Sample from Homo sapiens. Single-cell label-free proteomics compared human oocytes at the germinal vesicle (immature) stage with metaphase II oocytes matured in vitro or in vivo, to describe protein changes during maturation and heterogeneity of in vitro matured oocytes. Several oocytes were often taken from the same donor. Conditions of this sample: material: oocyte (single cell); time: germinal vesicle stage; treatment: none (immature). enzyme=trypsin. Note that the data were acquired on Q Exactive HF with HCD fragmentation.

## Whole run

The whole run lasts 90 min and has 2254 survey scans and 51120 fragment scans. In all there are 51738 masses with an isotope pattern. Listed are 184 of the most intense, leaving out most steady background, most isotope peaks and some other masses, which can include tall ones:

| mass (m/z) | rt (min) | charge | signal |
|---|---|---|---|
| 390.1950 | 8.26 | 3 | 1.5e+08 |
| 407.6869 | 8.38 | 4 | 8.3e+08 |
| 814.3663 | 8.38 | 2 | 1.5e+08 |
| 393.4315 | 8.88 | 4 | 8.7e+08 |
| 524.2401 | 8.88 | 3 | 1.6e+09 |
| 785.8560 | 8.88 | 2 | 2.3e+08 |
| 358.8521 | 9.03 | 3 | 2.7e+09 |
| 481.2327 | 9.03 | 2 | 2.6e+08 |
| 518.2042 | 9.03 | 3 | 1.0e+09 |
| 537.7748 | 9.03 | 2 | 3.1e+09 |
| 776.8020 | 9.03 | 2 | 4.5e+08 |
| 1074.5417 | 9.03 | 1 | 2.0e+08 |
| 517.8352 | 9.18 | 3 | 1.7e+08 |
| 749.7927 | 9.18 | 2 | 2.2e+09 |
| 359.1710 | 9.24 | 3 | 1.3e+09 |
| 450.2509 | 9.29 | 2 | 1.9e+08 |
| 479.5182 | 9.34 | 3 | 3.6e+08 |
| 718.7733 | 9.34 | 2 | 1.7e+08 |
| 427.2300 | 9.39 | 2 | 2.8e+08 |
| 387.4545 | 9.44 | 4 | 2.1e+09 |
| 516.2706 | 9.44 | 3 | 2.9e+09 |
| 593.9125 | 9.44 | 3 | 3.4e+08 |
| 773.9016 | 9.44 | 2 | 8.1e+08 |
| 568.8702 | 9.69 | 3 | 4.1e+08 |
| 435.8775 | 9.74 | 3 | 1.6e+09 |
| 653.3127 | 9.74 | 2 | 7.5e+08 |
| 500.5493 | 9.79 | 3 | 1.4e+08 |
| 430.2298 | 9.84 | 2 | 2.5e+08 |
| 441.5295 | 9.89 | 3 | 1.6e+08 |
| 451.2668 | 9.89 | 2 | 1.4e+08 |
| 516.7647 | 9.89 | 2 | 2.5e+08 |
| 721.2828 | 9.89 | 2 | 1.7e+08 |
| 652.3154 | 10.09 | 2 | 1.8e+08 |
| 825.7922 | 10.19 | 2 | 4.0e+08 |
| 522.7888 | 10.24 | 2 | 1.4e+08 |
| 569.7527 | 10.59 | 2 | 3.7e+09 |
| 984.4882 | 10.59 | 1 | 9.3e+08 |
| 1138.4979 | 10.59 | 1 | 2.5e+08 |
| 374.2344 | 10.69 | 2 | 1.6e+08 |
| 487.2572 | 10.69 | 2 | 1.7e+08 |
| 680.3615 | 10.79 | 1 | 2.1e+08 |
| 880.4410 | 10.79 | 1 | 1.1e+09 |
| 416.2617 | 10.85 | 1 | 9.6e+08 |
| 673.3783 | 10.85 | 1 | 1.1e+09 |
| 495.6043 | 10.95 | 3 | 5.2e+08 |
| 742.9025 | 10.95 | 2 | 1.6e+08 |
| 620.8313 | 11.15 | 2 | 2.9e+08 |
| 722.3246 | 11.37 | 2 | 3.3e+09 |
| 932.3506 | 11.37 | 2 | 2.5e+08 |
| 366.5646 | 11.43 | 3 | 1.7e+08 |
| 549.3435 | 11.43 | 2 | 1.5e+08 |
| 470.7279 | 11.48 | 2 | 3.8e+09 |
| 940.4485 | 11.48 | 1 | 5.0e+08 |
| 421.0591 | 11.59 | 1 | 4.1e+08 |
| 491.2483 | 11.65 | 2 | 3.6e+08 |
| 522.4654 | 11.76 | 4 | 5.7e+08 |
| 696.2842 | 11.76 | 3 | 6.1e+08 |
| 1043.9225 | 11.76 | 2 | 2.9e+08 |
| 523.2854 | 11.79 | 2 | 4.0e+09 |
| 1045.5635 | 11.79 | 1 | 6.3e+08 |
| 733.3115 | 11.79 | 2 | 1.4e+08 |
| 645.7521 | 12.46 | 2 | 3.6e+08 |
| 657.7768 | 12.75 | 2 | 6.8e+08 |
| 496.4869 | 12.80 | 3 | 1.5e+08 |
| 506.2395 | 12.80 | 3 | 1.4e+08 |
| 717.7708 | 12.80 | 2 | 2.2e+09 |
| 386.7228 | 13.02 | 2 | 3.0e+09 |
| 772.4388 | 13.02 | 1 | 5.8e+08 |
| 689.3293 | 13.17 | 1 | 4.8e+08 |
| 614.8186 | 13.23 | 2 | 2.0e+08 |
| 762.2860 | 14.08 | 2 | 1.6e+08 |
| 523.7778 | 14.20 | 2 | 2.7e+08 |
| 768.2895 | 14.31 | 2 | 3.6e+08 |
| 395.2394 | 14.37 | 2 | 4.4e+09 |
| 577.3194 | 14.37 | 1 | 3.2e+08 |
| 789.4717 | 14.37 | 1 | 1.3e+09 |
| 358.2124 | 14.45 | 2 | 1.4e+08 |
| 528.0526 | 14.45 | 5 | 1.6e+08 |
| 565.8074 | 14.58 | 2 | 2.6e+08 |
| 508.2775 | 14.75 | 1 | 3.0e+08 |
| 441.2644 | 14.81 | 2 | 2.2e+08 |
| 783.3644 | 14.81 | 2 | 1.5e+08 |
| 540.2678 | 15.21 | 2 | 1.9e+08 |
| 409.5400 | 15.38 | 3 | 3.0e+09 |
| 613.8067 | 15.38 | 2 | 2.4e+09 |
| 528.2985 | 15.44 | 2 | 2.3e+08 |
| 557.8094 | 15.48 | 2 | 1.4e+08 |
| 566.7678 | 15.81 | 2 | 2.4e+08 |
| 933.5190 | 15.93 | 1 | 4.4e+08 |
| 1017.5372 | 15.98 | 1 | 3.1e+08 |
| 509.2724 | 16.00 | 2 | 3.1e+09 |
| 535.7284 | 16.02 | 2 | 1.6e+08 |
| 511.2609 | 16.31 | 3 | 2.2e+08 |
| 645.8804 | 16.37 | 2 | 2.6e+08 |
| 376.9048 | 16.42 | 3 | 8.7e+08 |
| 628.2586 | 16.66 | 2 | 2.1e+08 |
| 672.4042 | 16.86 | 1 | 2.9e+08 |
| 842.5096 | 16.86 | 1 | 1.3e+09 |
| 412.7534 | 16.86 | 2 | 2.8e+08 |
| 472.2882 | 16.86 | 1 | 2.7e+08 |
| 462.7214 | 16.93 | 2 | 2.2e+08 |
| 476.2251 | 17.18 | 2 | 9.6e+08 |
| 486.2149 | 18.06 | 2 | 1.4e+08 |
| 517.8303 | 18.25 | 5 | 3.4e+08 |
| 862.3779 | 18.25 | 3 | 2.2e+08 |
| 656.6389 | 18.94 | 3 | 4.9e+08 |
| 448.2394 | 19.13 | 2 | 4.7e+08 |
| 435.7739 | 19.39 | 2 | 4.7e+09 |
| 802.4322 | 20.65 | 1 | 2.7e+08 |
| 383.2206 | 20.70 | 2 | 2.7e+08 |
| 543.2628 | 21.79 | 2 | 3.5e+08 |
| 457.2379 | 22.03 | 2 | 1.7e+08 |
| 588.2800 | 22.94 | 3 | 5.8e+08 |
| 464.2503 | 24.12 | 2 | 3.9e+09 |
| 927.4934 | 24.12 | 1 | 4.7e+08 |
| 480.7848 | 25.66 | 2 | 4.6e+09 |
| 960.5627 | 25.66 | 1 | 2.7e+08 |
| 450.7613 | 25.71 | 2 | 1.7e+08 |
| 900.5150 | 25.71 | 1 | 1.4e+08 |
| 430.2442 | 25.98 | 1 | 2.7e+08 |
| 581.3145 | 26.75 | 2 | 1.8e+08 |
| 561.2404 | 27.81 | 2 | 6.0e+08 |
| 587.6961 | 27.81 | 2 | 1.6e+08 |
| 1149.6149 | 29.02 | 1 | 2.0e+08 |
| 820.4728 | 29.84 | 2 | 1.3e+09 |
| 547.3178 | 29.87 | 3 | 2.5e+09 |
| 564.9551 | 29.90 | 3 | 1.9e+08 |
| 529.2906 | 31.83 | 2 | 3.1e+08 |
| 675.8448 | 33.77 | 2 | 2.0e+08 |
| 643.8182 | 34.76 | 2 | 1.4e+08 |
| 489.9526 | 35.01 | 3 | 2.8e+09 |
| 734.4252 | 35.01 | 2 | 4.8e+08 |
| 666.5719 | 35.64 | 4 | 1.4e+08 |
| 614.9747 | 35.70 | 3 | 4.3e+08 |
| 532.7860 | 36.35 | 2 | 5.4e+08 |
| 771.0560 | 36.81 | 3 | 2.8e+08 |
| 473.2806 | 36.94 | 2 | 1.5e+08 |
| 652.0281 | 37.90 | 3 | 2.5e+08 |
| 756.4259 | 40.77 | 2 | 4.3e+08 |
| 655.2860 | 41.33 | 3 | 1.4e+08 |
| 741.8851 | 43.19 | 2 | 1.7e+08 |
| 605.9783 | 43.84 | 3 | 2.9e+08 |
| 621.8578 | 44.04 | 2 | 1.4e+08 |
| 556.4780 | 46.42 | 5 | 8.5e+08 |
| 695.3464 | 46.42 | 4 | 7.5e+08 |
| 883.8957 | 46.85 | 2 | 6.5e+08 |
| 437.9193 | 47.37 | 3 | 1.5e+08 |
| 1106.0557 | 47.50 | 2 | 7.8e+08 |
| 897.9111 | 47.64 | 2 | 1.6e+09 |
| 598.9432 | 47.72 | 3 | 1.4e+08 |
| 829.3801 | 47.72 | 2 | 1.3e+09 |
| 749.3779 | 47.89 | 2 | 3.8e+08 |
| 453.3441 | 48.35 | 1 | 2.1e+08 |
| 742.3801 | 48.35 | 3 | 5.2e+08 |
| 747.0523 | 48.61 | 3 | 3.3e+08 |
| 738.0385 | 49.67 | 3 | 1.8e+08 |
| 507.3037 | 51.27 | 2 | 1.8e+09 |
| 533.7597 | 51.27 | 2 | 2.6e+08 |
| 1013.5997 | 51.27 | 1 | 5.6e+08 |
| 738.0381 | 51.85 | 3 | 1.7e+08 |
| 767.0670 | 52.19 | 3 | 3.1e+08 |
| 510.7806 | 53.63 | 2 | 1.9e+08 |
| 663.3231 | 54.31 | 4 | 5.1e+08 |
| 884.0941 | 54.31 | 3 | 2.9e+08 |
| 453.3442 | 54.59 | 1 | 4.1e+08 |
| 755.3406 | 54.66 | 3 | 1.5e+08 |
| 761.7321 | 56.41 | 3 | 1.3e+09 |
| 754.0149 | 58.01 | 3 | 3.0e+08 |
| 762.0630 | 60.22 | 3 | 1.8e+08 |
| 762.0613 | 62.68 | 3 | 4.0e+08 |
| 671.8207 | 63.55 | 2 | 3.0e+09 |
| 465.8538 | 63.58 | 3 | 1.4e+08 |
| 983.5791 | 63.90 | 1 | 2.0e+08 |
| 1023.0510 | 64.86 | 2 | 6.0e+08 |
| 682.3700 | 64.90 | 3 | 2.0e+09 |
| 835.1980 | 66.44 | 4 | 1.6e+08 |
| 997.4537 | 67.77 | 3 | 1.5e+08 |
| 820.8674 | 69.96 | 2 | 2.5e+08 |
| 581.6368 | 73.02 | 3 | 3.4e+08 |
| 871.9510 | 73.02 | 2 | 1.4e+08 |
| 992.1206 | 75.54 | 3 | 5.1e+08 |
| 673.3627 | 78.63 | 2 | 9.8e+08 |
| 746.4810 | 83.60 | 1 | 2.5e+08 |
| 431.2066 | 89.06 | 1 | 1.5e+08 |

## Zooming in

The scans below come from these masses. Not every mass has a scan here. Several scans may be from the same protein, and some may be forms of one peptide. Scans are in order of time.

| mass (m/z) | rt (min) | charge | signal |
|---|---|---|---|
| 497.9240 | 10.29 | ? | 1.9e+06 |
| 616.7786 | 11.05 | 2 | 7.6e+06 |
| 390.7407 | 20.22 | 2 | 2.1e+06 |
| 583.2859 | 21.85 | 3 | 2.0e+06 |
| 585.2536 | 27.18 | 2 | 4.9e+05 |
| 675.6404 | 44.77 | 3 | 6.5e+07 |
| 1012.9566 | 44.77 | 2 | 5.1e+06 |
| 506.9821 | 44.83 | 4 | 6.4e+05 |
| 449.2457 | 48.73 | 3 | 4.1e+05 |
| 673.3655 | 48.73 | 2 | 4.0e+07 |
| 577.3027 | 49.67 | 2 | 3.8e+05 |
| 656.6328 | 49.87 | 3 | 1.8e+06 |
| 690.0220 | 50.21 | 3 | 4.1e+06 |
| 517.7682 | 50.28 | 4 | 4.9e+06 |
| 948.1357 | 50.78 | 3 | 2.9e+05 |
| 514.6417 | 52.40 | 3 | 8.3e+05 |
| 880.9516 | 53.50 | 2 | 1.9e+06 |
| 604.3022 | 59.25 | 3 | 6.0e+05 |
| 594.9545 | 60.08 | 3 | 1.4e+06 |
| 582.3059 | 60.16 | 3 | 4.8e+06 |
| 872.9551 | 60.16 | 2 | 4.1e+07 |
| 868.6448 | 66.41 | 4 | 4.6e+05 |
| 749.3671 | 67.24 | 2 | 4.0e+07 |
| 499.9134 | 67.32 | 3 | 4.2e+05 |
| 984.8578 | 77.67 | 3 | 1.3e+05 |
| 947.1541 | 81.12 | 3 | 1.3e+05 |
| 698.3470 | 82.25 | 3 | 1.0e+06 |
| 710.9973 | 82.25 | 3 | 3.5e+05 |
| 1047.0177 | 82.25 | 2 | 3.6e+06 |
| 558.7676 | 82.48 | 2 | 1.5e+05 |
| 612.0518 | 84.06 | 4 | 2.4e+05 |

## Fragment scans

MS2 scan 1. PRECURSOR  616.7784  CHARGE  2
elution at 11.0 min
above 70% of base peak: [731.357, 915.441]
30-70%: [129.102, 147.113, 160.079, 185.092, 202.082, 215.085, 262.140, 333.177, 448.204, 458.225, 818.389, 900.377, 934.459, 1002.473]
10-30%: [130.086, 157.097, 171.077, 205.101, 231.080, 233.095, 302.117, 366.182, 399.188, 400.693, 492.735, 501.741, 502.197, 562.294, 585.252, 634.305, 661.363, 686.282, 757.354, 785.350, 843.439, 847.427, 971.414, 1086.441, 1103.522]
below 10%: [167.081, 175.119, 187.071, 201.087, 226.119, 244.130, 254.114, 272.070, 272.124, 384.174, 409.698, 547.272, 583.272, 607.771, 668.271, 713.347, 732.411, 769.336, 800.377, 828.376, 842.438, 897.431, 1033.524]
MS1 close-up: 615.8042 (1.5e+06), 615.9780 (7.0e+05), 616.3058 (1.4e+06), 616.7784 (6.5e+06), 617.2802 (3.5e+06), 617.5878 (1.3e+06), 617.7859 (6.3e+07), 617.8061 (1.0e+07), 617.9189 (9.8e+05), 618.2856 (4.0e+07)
Identified fragments: 731.36 y7, 915.44 y9, 1002.47 y10, 900.38 b9, 185.09 internal SP, 147.11 y1, 333.18 y3, 818.39 y8, 448.20 y4, 129.10 y1-H2O, 458.23 y9++, 262.14 y2, 157.10 internal SP-CO, 366.18 y7++, 1086.44 b11, 502.20 b5, 492.74 y10-H2O++, 130.09 y1-NH3, 399.19 internal PSVD, 686.28 b7, 585.25 internal PSVDAD, 400.69 y8-H2O++, 231.08 b2, 634.31 y6, 501.74 y10++, 757.35 a8, 971.41 b10, 171.08 internal T[Dehydrated]S, 785.35 b8, 254.11 b3-CH4SO, 607.77 precursor-H2O++, 547.27 y5, 668.27 b7-H2O, 409.70 y8++, 272.12 internal SPS, 897.43 y9-H2O, 244.13 y2-H2O, 800.38 y8-H2O, 583.27 internal PSPSVD, 713.35 y7-H2O, 167.08 b2-CH4SO, 187.07 internal DA
Likeliest peptide: M[Oxidation]T[Dehydrated]SPSPSVDADK (probable, 90%)
Protein: Inactive protein-arginine deiminase type-6 (PADI6, Q6TGC4)

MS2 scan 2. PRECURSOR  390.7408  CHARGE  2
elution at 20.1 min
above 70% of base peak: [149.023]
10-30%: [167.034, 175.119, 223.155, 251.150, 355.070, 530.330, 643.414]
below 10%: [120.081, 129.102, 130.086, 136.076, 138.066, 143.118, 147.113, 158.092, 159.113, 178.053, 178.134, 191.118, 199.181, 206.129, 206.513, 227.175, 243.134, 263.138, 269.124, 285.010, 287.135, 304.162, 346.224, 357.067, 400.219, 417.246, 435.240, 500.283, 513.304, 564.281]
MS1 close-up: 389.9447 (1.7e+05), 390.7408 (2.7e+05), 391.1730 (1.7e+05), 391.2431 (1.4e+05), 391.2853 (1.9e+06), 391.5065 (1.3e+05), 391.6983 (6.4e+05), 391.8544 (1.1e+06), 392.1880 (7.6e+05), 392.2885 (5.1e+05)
Identified fragments: 530.33 y5, 643.41 y6, 223.16 a2, 251.15 b2, 417.25 y4, 129.10 y1-H2O, 147.11 y1, 346.22 b3-H2O, 130.09 y1-NH3, 400.22 y4-NH3, 513.30 y5-NH3
Likeliest peptide: HILVGNK (secure, 99%)
Protein: Oxysterol-binding protein-related protein 1 (OSBPL1A, Q9BXW6)

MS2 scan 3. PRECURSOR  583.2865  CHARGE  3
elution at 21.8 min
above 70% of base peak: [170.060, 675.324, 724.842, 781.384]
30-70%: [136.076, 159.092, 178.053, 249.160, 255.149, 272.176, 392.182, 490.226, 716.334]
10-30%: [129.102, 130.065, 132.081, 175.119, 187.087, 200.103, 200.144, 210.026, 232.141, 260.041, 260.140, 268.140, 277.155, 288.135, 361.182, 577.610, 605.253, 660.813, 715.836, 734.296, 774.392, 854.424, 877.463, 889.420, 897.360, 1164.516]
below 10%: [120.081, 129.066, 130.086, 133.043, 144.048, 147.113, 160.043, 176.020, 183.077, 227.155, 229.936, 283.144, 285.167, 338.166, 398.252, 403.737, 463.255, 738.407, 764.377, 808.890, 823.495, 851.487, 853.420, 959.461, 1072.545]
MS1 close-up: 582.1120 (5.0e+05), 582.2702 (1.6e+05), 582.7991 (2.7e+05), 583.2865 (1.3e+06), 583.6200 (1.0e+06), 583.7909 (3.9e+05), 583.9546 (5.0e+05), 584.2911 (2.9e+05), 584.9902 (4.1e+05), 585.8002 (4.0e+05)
Identified fragments: 781.38 y13++, 724.84 y12++, 159.09 imm W, 136.08 imm Y, 272.18 a2, 716.33 y12-NH3++, 249.16 internal IY-CO, 490.23 y4, 605.25 y5, 232.14 y2, 1164.52 y10, 734.30 y6, 715.84 y12-H2O++, 897.36 y7, 277.16 internal IY, 175.12 y1, 660.81 y11++, 361.18 y3, 577.61 precursor-NH3+++, 285.17 internal QR, 851.49 b7, 823.50 a7, 398.25 internal IQR, 738.41 b6
Likeliest peptide: WIQRPGIYEDEEGR (secure, 99%)
Protein: T-cell leukemia/lymphoma protein 1B (TCL1B, O95988)

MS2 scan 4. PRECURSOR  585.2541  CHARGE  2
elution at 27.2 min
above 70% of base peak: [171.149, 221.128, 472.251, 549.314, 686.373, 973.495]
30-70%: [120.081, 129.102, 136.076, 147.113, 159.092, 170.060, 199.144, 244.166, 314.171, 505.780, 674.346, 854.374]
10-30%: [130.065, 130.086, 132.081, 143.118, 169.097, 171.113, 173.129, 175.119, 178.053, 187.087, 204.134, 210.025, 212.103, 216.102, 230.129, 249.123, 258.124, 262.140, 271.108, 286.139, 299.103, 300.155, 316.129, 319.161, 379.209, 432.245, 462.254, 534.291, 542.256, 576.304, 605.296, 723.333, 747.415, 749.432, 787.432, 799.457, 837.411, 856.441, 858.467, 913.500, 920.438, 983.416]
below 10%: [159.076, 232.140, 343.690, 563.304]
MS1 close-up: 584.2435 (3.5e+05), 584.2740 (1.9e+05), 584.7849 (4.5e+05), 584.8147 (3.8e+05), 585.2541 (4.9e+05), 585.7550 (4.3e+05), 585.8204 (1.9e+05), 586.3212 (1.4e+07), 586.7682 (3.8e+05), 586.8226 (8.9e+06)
Identified fragments: 159.09 imm W, 129.10 y1-H2O, 854.37 y7, 147.11 y1, 130.09 y1-NH3, 983.42 y8, 262.14 y2, 316.13 b2, 723.33 y6, 462.25 y4, 563.30 y5
Likeliest peptide: WEMC[Carbamidomethyl]TSIDK (probable, 90%)
Protein: Tissue alpha-L-fucosidase (FUCA1, P04066)

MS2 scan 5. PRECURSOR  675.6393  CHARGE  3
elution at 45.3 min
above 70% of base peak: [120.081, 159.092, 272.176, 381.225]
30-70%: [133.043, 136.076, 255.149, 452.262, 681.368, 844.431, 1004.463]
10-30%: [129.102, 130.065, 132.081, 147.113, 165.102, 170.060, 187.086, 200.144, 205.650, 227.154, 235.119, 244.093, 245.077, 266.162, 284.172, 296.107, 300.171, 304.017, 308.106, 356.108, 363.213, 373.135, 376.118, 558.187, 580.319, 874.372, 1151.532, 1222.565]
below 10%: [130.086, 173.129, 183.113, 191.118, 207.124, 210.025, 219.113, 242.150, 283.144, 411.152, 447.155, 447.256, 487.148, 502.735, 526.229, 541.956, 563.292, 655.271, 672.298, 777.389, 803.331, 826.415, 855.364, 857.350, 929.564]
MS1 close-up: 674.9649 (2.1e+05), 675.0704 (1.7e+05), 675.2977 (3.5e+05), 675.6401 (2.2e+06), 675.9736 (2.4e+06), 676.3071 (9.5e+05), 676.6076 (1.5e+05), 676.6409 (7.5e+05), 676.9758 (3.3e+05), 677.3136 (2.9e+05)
Identified fragments: 120.08 imm F, 381.23 y3, 159.09 imm W, 272.18 a2, 844.43 y7, 681.37 y6, 1004.46 y8, 136.08 imm Y, 133.04 imm C(cam), 452.26 y4, 235.12 internal PH, 1151.53 y9, 284.17 y2, 373.14 internal QDE, 1222.57 y10, 363.21 y3-H2O, 300.17 b2, 245.08 internal DE, 580.32 y5, 147.11 y1, 874.37 b7, 376.12 internal DEM, 244.09 internal QD, 129.10 y1-H2O, 266.16 y2-H2O, 308.11 internal FC[Carbamidomethyl], 563.29 y5-NH3, 447.16 internal DEMA, 191.12 y3++, 526.23 b4-NH3, 130.09 y1-NH3, 655.27 b5-NH3, 857.35 b7-NH3, 672.30 b5, 502.74 y8++, 826.42 y7-H2O, 207.12 internal PH-CO, 242.15 internal LQ, 219.11 internal AF
Likeliest peptide: WLQDEMAFC[Carbamidomethyl]YTQAPHK (secure, 99%)
Protein: Inactive protein-arginine deiminase type-6 (PADI6, Q6TGC4)

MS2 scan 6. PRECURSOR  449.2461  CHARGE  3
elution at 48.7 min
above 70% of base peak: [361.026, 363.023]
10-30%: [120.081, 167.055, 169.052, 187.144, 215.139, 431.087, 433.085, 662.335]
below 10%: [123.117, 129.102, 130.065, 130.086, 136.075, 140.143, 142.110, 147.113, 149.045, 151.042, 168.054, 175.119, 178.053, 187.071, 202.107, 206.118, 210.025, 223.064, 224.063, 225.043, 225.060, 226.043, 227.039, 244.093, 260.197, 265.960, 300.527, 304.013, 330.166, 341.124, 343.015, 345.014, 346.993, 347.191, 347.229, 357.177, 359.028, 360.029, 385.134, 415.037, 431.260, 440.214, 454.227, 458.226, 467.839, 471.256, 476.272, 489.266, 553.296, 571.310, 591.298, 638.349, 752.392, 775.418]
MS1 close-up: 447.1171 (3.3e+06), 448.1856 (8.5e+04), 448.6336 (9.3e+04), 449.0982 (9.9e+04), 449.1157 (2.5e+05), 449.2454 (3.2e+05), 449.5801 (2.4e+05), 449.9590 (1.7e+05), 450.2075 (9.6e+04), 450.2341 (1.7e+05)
Identified fragments: 662.34 y6, 187.14 a2, 215.14 b2, 147.11 y1, 129.10 y1-H2O, 591.30 y5, 476.27 y4, 458.23 b4, 130.09 y1-NH3, 571.31 b5, 347.23 y3, 775.42 y7, 260.20 y2, 330.17 b3, 440.21 b4-H2O, 357.18 internal IDQ, 553.30 b5-H2O
Likeliest peptide: TIDQLLADESLK (secure, 99%)
Protein: Inactive protein-arginine deiminase type-6 (PADI6, Q6TGC4)

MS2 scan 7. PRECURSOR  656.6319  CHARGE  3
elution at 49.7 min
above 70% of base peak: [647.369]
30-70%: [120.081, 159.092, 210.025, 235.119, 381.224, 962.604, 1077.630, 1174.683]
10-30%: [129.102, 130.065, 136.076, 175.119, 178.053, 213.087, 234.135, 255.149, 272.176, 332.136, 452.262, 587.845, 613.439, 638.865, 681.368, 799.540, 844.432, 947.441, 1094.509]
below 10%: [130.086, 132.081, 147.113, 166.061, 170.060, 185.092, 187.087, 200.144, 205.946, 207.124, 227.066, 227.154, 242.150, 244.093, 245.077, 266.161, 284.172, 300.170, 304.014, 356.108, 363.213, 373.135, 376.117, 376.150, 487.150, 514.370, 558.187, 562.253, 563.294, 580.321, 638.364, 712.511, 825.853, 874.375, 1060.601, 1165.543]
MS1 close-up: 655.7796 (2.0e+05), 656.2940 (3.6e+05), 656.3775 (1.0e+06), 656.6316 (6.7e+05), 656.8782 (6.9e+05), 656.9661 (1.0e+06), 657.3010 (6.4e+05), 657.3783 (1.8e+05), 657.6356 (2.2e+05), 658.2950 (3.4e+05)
Relative to scan 5, this peptide measures about 57.02 Da lighter. Shared peaks include scan 5's b7, y1, y2, y3, y4, y5, y6 and y7. Moved by the same mass: scan 5's y8 to 947.44, y9 to 1094.51, y10 to 1165.54.
Identified fragments: 120.08 imm F, 159.09 imm W, 381.22 y3, 272.18 a2, 136.08 imm Y, 947.44 y8, 681.37 y6, 129.10 y1-H2O, 844.43 y7, 452.26 y4, 1094.51 y9, 284.17 y2, 147.11 y1, 300.17 b2, 1165.54 y10, 373.14 internal QDE, 580.32 y5, 363.21 y3-H2O, 130.09 y1-NH3, 563.29 y5-NH3, 266.16 y2-H2O, 874.38 b7, 825.85 y14-H2O++, 376.12 internal DEM
Likeliest peptide: WLQDEMAFCYTQAPHK (secure, 99%)
Protein: Inactive protein-arginine deiminase type-6 (PADI6, Q6TGC4)

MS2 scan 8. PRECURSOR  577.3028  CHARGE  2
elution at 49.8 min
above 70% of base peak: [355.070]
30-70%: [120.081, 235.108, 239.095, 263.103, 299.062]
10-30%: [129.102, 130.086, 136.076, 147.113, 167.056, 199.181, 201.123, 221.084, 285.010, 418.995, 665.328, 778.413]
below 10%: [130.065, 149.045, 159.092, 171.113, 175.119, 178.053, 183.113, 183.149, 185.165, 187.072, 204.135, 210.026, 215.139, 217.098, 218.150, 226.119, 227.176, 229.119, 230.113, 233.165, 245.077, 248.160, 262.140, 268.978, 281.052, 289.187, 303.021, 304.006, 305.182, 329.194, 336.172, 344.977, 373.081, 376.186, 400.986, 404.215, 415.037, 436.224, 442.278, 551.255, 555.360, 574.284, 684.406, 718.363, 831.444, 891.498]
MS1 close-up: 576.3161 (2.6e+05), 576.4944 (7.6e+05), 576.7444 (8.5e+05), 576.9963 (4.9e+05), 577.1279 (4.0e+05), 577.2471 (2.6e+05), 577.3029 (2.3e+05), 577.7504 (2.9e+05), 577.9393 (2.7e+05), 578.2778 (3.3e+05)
Identified fragments: 235.11 a2, 120.08 imm F, 263.10 b2, 129.10 y1-H2O, 665.33 y6, 147.11 y1, 778.41 y7, 130.09 y1-NH3, 376.19 b3, 305.18 y3, 891.50 y8, 436.22 y4, 204.14 y2
Likeliest peptide: DFLITQMTGK (secure, 99%)
Protein: Large ribosomal subunit protein mL44 (MRPL44, Q9H9J2)

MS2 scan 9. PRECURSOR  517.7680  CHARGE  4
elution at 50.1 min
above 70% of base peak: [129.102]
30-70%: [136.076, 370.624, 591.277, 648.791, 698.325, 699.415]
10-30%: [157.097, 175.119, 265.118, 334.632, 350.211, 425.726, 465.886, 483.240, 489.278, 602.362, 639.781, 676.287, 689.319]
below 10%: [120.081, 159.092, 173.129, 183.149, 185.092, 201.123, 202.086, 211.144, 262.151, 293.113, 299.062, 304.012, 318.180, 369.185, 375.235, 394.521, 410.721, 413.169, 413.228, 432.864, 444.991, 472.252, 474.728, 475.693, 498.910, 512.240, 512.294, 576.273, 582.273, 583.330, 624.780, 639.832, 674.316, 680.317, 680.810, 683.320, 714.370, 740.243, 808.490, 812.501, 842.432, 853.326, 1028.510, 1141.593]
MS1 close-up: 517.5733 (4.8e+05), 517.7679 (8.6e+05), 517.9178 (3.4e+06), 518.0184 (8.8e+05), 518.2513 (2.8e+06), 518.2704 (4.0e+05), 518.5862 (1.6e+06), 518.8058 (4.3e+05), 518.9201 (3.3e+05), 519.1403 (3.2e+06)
Identified fragments: 136.08 imm Y, 265.12 a2, 175.12 y1, 1028.51 y8, 842.43 y7, 714.37 y6, 293.11 b2, 583.33 y5, 413.23 y3, 159.09 imm W, 512.29 y4, 1141.59 y9, 639.83 y10++
Likeliest peptide: YEPSITVHLWQMAVHTR (secure, 99%)
Protein: T-cell leukemia/lymphoma protein 1B (TCL1B, O95988)

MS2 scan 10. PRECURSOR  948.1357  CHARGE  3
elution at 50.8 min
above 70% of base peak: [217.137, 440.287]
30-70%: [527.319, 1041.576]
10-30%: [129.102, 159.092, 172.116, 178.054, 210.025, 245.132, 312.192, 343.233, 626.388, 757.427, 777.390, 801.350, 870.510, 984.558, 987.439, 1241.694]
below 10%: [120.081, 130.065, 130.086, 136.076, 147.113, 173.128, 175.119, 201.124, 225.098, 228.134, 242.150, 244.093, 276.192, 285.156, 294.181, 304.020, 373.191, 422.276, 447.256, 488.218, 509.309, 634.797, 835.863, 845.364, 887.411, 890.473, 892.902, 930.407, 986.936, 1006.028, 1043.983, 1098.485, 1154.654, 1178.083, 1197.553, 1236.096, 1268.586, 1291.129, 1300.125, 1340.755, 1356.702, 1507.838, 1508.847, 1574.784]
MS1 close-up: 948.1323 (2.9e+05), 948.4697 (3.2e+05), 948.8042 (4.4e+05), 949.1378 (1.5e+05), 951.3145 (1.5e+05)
Identified fragments: 440.29 y4, 217.14 a2, 1041.58 y10, 527.32 y5, 757.43 y7, 245.13 b2, 343.23 y3, 626.39 y6, 987.44 b18++ M+1, 129.10 y1-H2O, 1241.69 y12, 801.35 b14++, 984.56 y9, 870.51 y8, 147.11 y1, 373.19 b3, 244.09 internal QD, 1291.13 y24-NH3++, 986.94 b18++, 1356.70 y13, 422.28 y4-H2O, 1154.65 y11, 130.09 y1-NH3, 1098.49 b9, 294.18 internal PPV, 1178.08 y22++, 1574.78 y15, 1197.55 b10, 173.13 internal SI-CO, 835.86 b15-H2O++, 285.16 internal IGN, 201.12 internal SI, 488.22 b4, 1268.59 b11, 634.80 b11++, 509.31 y5-H2O, 228.13 internal NL, 892.90 b16-NH3++, 242.15 internal IQ
Likeliest peptide: MIQDTEDHKVASMDSIGNLMVSPPVK (secure, 99%)
Protein: Inactive protein-arginine deiminase type-6 (PADI6, Q6TGC4)

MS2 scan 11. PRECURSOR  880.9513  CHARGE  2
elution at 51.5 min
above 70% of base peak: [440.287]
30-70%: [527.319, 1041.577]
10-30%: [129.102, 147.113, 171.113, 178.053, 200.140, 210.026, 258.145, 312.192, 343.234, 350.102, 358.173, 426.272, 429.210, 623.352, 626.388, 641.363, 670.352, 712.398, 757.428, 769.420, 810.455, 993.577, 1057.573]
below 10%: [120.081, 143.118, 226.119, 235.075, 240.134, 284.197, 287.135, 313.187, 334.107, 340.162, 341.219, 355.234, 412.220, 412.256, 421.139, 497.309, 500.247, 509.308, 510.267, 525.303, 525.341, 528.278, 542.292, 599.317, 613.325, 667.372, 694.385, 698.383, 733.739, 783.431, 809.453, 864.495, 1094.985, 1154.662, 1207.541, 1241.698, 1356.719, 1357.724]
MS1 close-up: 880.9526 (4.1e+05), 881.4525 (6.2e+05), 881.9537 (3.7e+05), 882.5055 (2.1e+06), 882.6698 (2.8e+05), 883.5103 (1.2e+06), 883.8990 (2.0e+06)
Compared with scan 10, this peptide measures about 1081.50 Da lighter. The peaks in common include scan 10's y4, y5, y6, y7, y10, y11, y12 and y13.
Identified fragments: 440.29 y4, 527.32 y5, 1041.58 y10, 258.15 b3, 171.11 b2, 670.35 y13-NH3++, 757.43 y7, 350.10 internal SM[Oxidation]D, 147.11 y1, 343.23 y3, 626.39 y6, 129.10 y1-H2O, 240.13 b3-H2O, 1154.66 y11, 143.12 a2, 235.08 internal SM[Oxidation], 1241.70 y12, 421.14 internal ASM[Oxidation]D, 1357.72 y13 M+1, 1356.72 y13, 509.31 y5-H2O
Likeliest peptide: VASM[Oxidation]DSIGNLMVSPPVK (secure, 99%)
Protein: Inactive protein-arginine deiminase type-6 (PADI6, Q6TGC4)

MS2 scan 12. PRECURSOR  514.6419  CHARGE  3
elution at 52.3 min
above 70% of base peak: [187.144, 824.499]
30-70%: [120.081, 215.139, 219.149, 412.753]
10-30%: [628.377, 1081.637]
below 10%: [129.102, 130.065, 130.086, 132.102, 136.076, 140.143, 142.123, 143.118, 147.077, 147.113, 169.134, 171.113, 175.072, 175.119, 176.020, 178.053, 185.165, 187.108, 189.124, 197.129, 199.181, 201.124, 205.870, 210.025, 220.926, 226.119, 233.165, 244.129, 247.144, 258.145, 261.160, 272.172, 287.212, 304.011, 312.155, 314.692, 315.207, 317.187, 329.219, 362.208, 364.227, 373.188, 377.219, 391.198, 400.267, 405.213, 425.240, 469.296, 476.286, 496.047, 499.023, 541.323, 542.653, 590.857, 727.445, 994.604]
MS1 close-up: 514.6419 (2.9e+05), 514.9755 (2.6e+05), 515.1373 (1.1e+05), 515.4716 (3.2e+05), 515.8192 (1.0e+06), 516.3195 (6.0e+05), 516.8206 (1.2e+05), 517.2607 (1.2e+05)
Identified fragments: 187.14 a2, 824.50 y7, 120.08 imm F, 412.75 y7++, 215.14 b2, 219.15 internal FV-CO, 628.38 y5, 1081.64 y10, 247.14 internal FV, 143.12 internal GL-CO, 272.17 y2, 244.13 internal VSG, 541.32 y10++, 258.15 internal SGL, 362.21 b3, 727.45 y6, 226.12 internal VSG-H2O, 312.16 internal PVD, 197.13 b2-H2O, 175.12 y1, 400.27 y3, 994.60 y9, 391.20 internal FVSG, 171.11 internal GL, 187.11 internal VS, 233.17 internal LF-CO, 590.86 y11++, 314.69 y5++, 364.23 y6++, 425.24 internal LPVD, 469.30 y8++, 261.16 internal LF
Likeliest peptide: TLFVSGLPVDIKPR (secure, 99%)
Protein: RNA-binding protein with multiple splicing 2 (RBPMS2, Q6ZRY4)

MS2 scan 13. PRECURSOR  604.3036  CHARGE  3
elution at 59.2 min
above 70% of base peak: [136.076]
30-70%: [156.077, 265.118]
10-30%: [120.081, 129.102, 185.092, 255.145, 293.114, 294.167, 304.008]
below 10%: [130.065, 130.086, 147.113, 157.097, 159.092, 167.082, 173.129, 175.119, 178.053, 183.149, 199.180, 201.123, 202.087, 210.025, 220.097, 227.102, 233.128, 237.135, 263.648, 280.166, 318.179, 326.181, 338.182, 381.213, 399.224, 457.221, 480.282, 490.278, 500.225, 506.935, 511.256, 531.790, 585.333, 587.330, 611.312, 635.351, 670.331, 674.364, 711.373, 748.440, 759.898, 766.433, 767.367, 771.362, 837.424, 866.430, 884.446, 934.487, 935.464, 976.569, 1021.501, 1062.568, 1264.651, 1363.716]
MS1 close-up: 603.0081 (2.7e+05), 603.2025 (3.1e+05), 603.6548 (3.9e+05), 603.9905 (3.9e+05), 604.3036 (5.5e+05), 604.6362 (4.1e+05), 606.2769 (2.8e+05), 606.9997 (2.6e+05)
Relative to scan 9, this peptide measures about 257.15 Da lighter. Shared peaks include scan 9's b2. Moved by the same mass: that scan's y3 to 156.08 (y1 here), y4 to 255.15 (y2 here), y5 to 326.18 (y3 here), y6 to 457.22 (y4 here), y8 to 771.36 (y6 here).
Identified fragments: 136.08 imm Y, 156.08 y1, 265.12 a2, 293.11 b2, 255.15 y2, 185.09 internal PS, 771.36 y6, 1021.50 y8, 759.90 y13++, 711.37 y12++, 157.10 internal PS-CO, 506.94 y13+++, 884.45 y7, 511.26 y8++, 635.35 internal PSITVH, 457.22 y4, 159.09 imm W, 201.12 internal SI, 167.08 internal PS-H2O, 173.13 internal SI-CO, 399.22 internal PSIT, 338.18 internal TVH, 326.18 y3, 611.31 y10++, 237.14 y2-H2O, 227.10 internal EP
Likeliest peptide: YEPSITVHLWQMAVH (secure, 99%)
Protein: T-cell leukemia/lymphoma protein 1B (TCL1B, O95988)

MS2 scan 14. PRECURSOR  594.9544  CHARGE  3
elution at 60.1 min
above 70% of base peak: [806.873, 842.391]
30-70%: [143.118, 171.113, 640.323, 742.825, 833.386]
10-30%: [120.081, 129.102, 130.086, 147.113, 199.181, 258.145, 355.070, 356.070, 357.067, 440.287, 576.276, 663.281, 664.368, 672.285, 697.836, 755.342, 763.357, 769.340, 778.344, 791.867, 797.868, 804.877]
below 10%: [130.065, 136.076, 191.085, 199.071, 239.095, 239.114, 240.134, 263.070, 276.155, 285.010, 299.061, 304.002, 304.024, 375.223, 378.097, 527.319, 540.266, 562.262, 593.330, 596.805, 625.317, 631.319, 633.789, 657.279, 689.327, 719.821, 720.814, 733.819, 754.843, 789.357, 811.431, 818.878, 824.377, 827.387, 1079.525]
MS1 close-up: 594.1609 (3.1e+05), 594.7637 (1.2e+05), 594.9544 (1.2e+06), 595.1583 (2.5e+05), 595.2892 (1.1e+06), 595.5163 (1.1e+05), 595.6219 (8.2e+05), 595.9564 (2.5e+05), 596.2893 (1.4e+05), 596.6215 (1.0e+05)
Identified fragments: none
Likeliest peptide: no confident match

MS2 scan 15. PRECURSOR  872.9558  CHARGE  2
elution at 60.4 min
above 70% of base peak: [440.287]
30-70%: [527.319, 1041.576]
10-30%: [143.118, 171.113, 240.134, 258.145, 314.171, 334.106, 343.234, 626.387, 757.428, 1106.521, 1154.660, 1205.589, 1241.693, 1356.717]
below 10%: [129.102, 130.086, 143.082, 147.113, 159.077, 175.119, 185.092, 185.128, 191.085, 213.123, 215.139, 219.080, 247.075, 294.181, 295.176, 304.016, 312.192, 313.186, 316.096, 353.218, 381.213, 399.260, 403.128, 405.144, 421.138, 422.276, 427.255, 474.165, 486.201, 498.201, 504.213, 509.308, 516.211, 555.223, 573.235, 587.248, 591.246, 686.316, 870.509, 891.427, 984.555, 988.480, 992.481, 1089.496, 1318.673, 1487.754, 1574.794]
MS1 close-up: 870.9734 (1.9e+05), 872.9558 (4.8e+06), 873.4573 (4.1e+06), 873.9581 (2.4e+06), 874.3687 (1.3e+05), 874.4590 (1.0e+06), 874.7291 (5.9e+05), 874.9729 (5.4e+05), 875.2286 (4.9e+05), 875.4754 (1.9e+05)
Against scan 11, this peptide measures about 15.99 Da lighter. Recurring here: that scan's y4, y5, y6, y7, y10, y11, y12 and y13.
Identified fragments: 440.29 y4, 1041.58 y10, 527.32 y5, 258.15 b3, 757.43 y7, 1241.69 y12, 334.11 internal SMD, 171.11 b2, 1356.72 y13, 240.13 b3-H2O, 1154.66 y11, 143.12 a2, 343.23 y3, 626.39 y6, 984.56 y9, 870.51 y8, 405.14 internal ASMD, 191.09 internal SM-CO, 219.08 internal SM, 422.28 y4-H2O, 504.21 b5, 573.24 b6-H2O, 509.31 y5-H2O, 147.11 y1, 421.14 internal SMDS, 294.18 internal PPV, 486.20 b5-H2O, 1574.79 y15, 159.08 internal AS, 316.10 internal SMD-H2O, 988.48 b10, 130.09 y1-NH3, 591.25 b6, 129.10 y1-H2O, 686.32 b7-H2O, 247.08 internal MD, 1487.75 y14, 185.09 internal SP, 381.21 internal VSPP
Likeliest peptide: VASMDSIGNLMVSPPVK (secure, 99%)
Protein: Inactive protein-arginine deiminase type-6 (PADI6, Q6TGC4)

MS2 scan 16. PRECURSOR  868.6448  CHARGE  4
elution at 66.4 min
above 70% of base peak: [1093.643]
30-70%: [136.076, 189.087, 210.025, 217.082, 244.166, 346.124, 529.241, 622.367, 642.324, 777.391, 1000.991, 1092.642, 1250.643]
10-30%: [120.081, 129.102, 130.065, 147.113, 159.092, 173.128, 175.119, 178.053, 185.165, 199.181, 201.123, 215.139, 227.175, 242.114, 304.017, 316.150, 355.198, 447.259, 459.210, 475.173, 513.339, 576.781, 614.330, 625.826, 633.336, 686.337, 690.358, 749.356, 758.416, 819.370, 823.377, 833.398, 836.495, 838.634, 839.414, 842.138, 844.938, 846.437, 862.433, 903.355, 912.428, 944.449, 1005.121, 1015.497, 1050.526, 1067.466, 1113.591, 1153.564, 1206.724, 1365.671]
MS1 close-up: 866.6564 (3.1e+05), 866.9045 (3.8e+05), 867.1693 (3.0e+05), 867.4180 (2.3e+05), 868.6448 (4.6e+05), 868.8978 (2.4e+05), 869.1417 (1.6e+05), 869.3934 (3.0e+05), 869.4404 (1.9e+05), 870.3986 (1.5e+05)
Identified fragments: 217.08 b2, 346.12 b3, 189.09 a2, 136.08 imm Y, 244.17 y2, 129.10 y1-H2O, 159.09 imm W, 686.34 y6, 316.15 internal DSL, 147.11 y1, 839.41 y15++, 576.78 y10++, 1015.50 y9, 459.21 b4
Likeliest peptide: SEELYDSLMNC[Carbamidomethyl]HWQPLDTVHSEIPDETPK picked at isotope +1 (favoured, 80%) or SEELYDSLMN[Deamidated]C[Carbamidomethyl]HWQPLDTVHSEIPDETPK (outside chance, 10%)
The 1 Da shift has two readings: isotope or deamidation.
Protein: Putative uncharacterized protein C6orf52 (C6orf52, Q5T4I8)

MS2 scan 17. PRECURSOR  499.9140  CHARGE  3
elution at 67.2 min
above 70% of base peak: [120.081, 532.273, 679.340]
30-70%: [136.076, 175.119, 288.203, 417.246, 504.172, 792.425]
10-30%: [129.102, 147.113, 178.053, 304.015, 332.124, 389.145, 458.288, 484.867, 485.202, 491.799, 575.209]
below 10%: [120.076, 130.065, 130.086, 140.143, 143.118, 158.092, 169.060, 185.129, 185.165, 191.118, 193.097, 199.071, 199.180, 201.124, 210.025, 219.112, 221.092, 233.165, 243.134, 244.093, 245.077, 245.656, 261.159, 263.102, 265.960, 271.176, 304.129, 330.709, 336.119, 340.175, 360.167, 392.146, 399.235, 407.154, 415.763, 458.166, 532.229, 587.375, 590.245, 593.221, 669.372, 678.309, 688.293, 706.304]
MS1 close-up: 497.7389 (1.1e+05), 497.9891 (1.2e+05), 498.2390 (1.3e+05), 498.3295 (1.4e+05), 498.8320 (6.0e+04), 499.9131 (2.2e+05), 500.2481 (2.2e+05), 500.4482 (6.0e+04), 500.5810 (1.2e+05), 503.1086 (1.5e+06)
Identified fragments: 120.08 imm F, 679.34 y5, 532.27 y4, 136.08 imm Y, 288.20 y2, 417.25 y3, 504.17 b5-H2O, 792.43 y6, 175.12 y1, 575.21 b6-H2O, 332.12 b3-H2O, 389.15 b4-H2O, 244.09 internal GDA, 336.12 internal YGD, 158.09 y1-NH3, 263.10 internal FD, 233.17 internal LF-CO, 169.06 b2-H2O, 392.15 internal FDE, 271.18 y2-NH3, 245.08 internal DE, 593.22 b6, 706.30 b7, 399.24 y3-H2O, 340.18 y5++, 688.29 b7-H2O, 678.31 a7, 221.09 internal GY, 261.16 internal LF, 185.13 internal AL, 193.10 internal GY-CO, 407.15 b4, 243.13 internal EL
Likeliest peptide: EGYGDALLFDELR (secure, 99%)
Protein: Inactive protein-arginine deiminase type-6 (PADI6, Q6TGC4)

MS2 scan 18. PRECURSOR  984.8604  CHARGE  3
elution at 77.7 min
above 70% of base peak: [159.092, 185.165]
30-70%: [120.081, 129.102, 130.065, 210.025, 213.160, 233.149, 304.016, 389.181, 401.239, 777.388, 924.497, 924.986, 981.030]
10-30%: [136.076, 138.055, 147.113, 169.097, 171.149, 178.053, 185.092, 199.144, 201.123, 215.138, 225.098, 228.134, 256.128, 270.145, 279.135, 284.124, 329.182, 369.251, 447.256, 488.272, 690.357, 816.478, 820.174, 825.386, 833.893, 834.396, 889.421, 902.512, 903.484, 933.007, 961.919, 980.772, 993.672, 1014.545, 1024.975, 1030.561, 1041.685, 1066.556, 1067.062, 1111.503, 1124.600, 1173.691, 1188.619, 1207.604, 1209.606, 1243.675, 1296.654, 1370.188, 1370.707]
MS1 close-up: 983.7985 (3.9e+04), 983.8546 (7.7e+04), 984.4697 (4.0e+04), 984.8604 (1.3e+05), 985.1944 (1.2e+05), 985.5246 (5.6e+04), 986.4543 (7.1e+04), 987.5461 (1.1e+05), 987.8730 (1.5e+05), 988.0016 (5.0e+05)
Identified fragments: 185.17 a2, 213.16 b2, 120.08 imm F, 129.10 y1-H2O, 1067.06 y19++ M+1, 1243.68 y11, 1030.56 y9, 902.51 y8, 447.26 b4, 329.18 internal ITN, 1066.56 y19++, 147.11 y1
Likeliest peptide: VIFSEEITNLSQMTLNVQGPSC[Carbamidomethyl]ILKK picked at isotope +3 (probable, 90%)
Protein: Inactive protein-arginine deiminase type-6 (PADI6, Q6TGC4)

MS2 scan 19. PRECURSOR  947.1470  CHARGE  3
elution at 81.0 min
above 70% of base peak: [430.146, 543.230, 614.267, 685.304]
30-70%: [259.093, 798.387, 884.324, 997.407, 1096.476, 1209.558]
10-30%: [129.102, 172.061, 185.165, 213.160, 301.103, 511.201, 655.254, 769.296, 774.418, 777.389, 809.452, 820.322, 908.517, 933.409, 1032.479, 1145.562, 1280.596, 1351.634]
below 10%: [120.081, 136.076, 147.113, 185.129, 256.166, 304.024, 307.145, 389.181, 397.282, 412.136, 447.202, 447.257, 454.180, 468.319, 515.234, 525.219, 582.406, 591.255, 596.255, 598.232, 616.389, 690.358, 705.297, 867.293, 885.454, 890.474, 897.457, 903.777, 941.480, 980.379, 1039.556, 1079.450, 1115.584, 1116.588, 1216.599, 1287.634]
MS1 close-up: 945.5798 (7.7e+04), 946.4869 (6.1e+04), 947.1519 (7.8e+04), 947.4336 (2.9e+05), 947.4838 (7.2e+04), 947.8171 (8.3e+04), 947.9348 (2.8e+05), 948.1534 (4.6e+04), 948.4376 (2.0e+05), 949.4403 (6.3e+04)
Identified fragments: 774.42 y7, 185.17 a2, 213.16 b2, 129.10 y1-H2O, 120.08 imm F, 447.26 b4, 1216.60 b11-H2O, 1116.59 y10 M+1, 147.11 y1, 1115.58 y10, 885.45 y8-NH3
Likeliest peptide: VIFSEEITN[Deamidated]LSQM[Oxidation]TLNVQGPSC[Carbamidomethyl]ILK picked at isotope +1 (uncertain, 40%) or VIFSEEITNLSQM[Oxidation]TLN[Deamidated]VQGPSC[Carbamidomethyl]ILK picked at isotope +1 (outside chance, 5%) or VIFSEEITNLSQ[Deamidated]M[Oxidation]TLNVQGPSC[Carbamidomethyl]ILK picked at isotope +1 (outside chance, 5%)
Protein: Inactive protein-arginine deiminase type-6 (PADI6, Q6TGC4), if the peptide is right

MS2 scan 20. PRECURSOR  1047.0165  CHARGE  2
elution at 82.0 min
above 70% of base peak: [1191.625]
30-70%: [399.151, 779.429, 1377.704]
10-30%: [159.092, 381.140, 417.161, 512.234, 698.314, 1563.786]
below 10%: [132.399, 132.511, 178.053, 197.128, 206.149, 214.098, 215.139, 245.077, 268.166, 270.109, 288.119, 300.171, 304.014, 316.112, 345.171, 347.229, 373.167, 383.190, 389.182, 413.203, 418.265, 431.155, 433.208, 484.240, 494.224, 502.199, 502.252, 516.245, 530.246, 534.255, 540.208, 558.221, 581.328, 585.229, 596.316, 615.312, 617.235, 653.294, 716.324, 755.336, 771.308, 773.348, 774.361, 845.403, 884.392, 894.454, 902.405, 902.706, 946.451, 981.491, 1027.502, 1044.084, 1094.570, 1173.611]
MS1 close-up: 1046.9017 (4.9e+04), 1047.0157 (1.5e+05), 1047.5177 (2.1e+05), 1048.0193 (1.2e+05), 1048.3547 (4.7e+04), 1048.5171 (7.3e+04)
Identified fragments: 1191.63 y11, 779.43 y7, 399.15 b4-H2O, 1377.70 y12, 512.23 b5-H2O, 1563.79 y13, 698.31 b6-H2O, 159.09 imm W, 417.16 b4, 981.49 y9, 716.32 b6, 413.20 internal PLSD, 300.17 internal IW, 530.25 b5, 373.17 internal WW, 902.41 b7, 884.39 b7-H2O, 316.11 b3, 894.45 y8, 347.23 y3, 1094.57 y10, 345.17 internal WW-CO, 581.33 y5, 215.14 internal TI, 1173.61 y11-H2O, 245.08 b2, 433.21 internal PTYA, 596.32 y11++, 288.12 a3, 502.25 a5, 534.26 internal PTYAT, 418.27 y4, 197.13 internal TI-H2O
Likeliest peptide: EDATIWWPLSDPTYATVK (secure, 99%)
Protein: Inactive protein-arginine deiminase type-6 (PADI6, Q6TGC4)

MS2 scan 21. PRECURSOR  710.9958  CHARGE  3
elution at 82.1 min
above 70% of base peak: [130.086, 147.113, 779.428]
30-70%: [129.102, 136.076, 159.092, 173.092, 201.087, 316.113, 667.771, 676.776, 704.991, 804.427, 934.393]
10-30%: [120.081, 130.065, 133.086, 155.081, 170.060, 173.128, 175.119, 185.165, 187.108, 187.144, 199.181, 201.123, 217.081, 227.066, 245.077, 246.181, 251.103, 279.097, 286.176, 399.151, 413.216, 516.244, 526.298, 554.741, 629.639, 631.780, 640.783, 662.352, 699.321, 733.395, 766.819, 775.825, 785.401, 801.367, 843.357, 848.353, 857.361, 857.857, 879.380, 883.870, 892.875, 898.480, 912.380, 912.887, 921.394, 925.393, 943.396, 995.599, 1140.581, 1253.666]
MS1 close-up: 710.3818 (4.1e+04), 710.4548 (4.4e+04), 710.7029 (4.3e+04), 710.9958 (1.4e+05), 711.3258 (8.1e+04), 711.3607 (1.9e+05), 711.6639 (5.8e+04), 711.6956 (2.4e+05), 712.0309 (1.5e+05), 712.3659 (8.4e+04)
Identified fragments: 147.11 y1, 130.09 y1-NH3, 779.43 y7, 129.10 y1-H2O, 316.11 b3, 704.99 precursor-H2O+++, 136.08 imm Y, 159.09 imm W, 245.08 b2, 246.18 y2, 629.64 y16+++, 699.32 y12-H2O++, 227.07 b2-H2O, 201.12 y4-NH3++, 286.18 internal ATI, 399.15 b4-H2O, 801.37 y13++, 217.08 a2
Likeliest peptide: EDATIWWPLSDPTYATVK and a calcium ion in place of two protons (+37.947 Da), position not fixed by the fragments (uncertain, 40%)
Protein: Inactive protein-arginine deiminase type-6 (PADI6, Q6TGC4), if the peptide is right

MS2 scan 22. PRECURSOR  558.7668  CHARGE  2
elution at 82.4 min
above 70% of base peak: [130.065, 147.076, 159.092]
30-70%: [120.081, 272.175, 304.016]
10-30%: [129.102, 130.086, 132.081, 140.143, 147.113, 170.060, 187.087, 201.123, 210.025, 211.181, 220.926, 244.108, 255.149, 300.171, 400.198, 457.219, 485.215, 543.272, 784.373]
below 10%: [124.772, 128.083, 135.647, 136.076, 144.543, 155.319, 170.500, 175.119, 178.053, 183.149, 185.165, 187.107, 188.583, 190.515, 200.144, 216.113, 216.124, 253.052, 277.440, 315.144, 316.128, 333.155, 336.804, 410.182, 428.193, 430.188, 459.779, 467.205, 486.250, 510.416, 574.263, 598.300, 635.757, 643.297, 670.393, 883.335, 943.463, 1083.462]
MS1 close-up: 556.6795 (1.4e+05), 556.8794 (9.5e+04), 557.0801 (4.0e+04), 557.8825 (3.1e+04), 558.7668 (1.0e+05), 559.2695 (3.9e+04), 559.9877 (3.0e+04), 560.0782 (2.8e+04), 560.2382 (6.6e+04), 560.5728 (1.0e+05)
Identified fragments: 159.09 imm W, 147.08 y2, 272.18 a2, 300.17 b2, 543.27 b4, 485.22 internal PSGWG, 784.37 b7, 574.26 y6, 333.16 y3, 428.19 internal WGPS, 486.25 b3, 315.14 y3-H2O
Likeliest peptide: WIWGPSGWGA (secure, 99%)
Protein: Inactive protein-arginine deiminase type-6 (PADI6, Q6TGC4)

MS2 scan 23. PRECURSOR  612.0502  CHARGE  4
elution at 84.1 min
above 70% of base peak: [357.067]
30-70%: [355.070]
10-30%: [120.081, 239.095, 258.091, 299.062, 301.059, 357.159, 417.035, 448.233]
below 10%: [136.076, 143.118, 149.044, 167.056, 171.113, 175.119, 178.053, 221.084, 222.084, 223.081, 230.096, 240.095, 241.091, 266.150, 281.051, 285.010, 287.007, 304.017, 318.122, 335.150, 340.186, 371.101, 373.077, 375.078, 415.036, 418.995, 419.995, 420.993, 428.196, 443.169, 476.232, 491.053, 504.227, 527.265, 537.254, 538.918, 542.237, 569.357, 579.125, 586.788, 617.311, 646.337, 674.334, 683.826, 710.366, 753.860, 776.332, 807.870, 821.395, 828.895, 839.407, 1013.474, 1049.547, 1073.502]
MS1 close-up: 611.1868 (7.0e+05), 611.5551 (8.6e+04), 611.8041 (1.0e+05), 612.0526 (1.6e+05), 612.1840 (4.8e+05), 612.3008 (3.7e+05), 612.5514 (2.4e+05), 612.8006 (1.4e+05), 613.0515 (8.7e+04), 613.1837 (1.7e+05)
Identified fragments: 448.23 y3, 120.08 imm F, 136.08 imm Y, 143.12 a2, 710.37 y5, 335.15 y2, 175.12 y1, 171.11 b2, 674.33 b6, 527.27 b5, 537.25 y8++, 318.12 y2-NH3, 586.79 y9++, 428.20 b4, 1073.50 y8, 646.34 a6
Likeliest peptide: VAPC[Carbamidomethyl]VFIPC[Carbamidomethyl]TQVPLEVYLC[Carbamidomethyl]R with an aluminium ion in place of three protons (+23.958 Da); the site is not settled (favoured, 75%)
Protein: Inactive protein-arginine deiminase type-6 (PADI6, Q6TGC4), if the peptide is right

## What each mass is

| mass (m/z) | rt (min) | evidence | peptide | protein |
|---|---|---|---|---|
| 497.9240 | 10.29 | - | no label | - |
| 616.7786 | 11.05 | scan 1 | M[Oxidation]T[Dehydrated]SPSPSVDADK | PADI6 |
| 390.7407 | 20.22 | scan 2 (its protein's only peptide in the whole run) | HILVGNK | OSBPL1A (rests on one peptide) |
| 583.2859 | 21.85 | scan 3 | WIQRPGIYEDEEGR | TCL1B |
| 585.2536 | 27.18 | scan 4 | WEMC[Carbamidomethyl]TSIDK | FUCA1 |
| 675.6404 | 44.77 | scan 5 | WLQDEMAFC[Carbamidomethyl]YTQAPHK | PADI6 |
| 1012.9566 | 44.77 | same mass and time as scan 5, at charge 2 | WLQDEMAFC[Carbamidomethyl]YTQAPHK | PADI6 |
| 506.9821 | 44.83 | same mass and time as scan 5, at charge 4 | WLQDEMAFC[Carbamidomethyl]YTQAPHK | PADI6 |
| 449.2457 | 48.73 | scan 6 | TIDQLLADESLK | PADI6 |
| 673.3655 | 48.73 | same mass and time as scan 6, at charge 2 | TIDQLLADESLK | PADI6 |
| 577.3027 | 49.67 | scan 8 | DFLITQMTGK | MRPL44 |
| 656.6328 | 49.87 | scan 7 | WLQDEMAFCYTQAPHK | PADI6 |
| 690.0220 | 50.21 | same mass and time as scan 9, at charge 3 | YEPSITVHLWQMAVHTR | TCL1B |
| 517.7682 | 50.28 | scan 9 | YEPSITVHLWQMAVHTR | TCL1B |
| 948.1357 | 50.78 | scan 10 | MIQDTEDHKVASMDSIGNLMVSPPVK | PADI6 |
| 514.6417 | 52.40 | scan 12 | TLFVSGLPVDIKPR | RBPMS2 |
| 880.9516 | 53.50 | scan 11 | VASM[Oxidation]DSIGNLMVSPPVK | PADI6 |
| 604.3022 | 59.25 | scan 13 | YEPSITVHLWQMAVH | TCL1B |
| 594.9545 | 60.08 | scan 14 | no label | - |
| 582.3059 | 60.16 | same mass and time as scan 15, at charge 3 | VASMDSIGNLMVSPPVK | PADI6 |
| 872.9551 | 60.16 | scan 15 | VASMDSIGNLMVSPPVK | PADI6 |
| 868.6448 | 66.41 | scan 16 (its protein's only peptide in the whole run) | SEELYDSLMNC[Carbamidomethyl]HWQPLDTVHSEIPDETPK picked at isotope +1 (uncertain) | C6orf52 (rests on one peptide) |
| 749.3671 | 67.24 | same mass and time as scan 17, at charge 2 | EGYGDALLFDELR | PADI6 |
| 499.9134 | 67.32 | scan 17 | EGYGDALLFDELR | PADI6 |
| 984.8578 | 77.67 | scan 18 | VIFSEEITNLSQMTLNVQGPSC[Carbamidomethyl]ILKK picked at isotope +3 | PADI6 |
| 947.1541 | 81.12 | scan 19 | VIFSEEITN[Deamidated]LSQM[Oxidation]TLNVQGPSC[Carbamidomethyl]ILK picked at isotope +1 (only a guess) | PADI6, if the peptide is right |
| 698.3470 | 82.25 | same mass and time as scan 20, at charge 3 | EDATIWWPLSDPTYATVK | PADI6 |
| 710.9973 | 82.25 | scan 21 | EDATIWWPLSDPTYATVK and a calcium ion in place of two protons (+37.947 Da), position not fixed by the fragments (only a guess) | PADI6, if the peptide is right |
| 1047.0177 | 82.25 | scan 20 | EDATIWWPLSDPTYATVK | PADI6 |
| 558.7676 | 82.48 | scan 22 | WIWGPSGWGA | PADI6 |
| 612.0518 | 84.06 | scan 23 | VAPC[Carbamidomethyl]VFIPC[Carbamidomethyl]TQVPLEVYLC[Carbamidomethyl]R with an aluminium ion in place of three protons (+23.958 Da); the site is not settled (uncertain) | PADI6, if the peptide is right |

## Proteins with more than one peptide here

- Scans 1, 5, 6, 7, 10, 11, 15, 17, 18, 20 and 22: 9 peptides of Inactive protein-arginine deiminase type-6 (PADI6, Q6TGC4). These scans cover residues 69-98, 148-157, 180-205, 356-371, 401-426, 520-532 and 545-556 of its 694 residues. Scans 19, 21 and 23 may belong here too.
- Scans 3, 9 and 13: 3 peptides of T-cell leukemia/lymphoma protein 1B (TCL1B, O95988). These scans cover residues 17-30 and 55-71 of its 128 residues.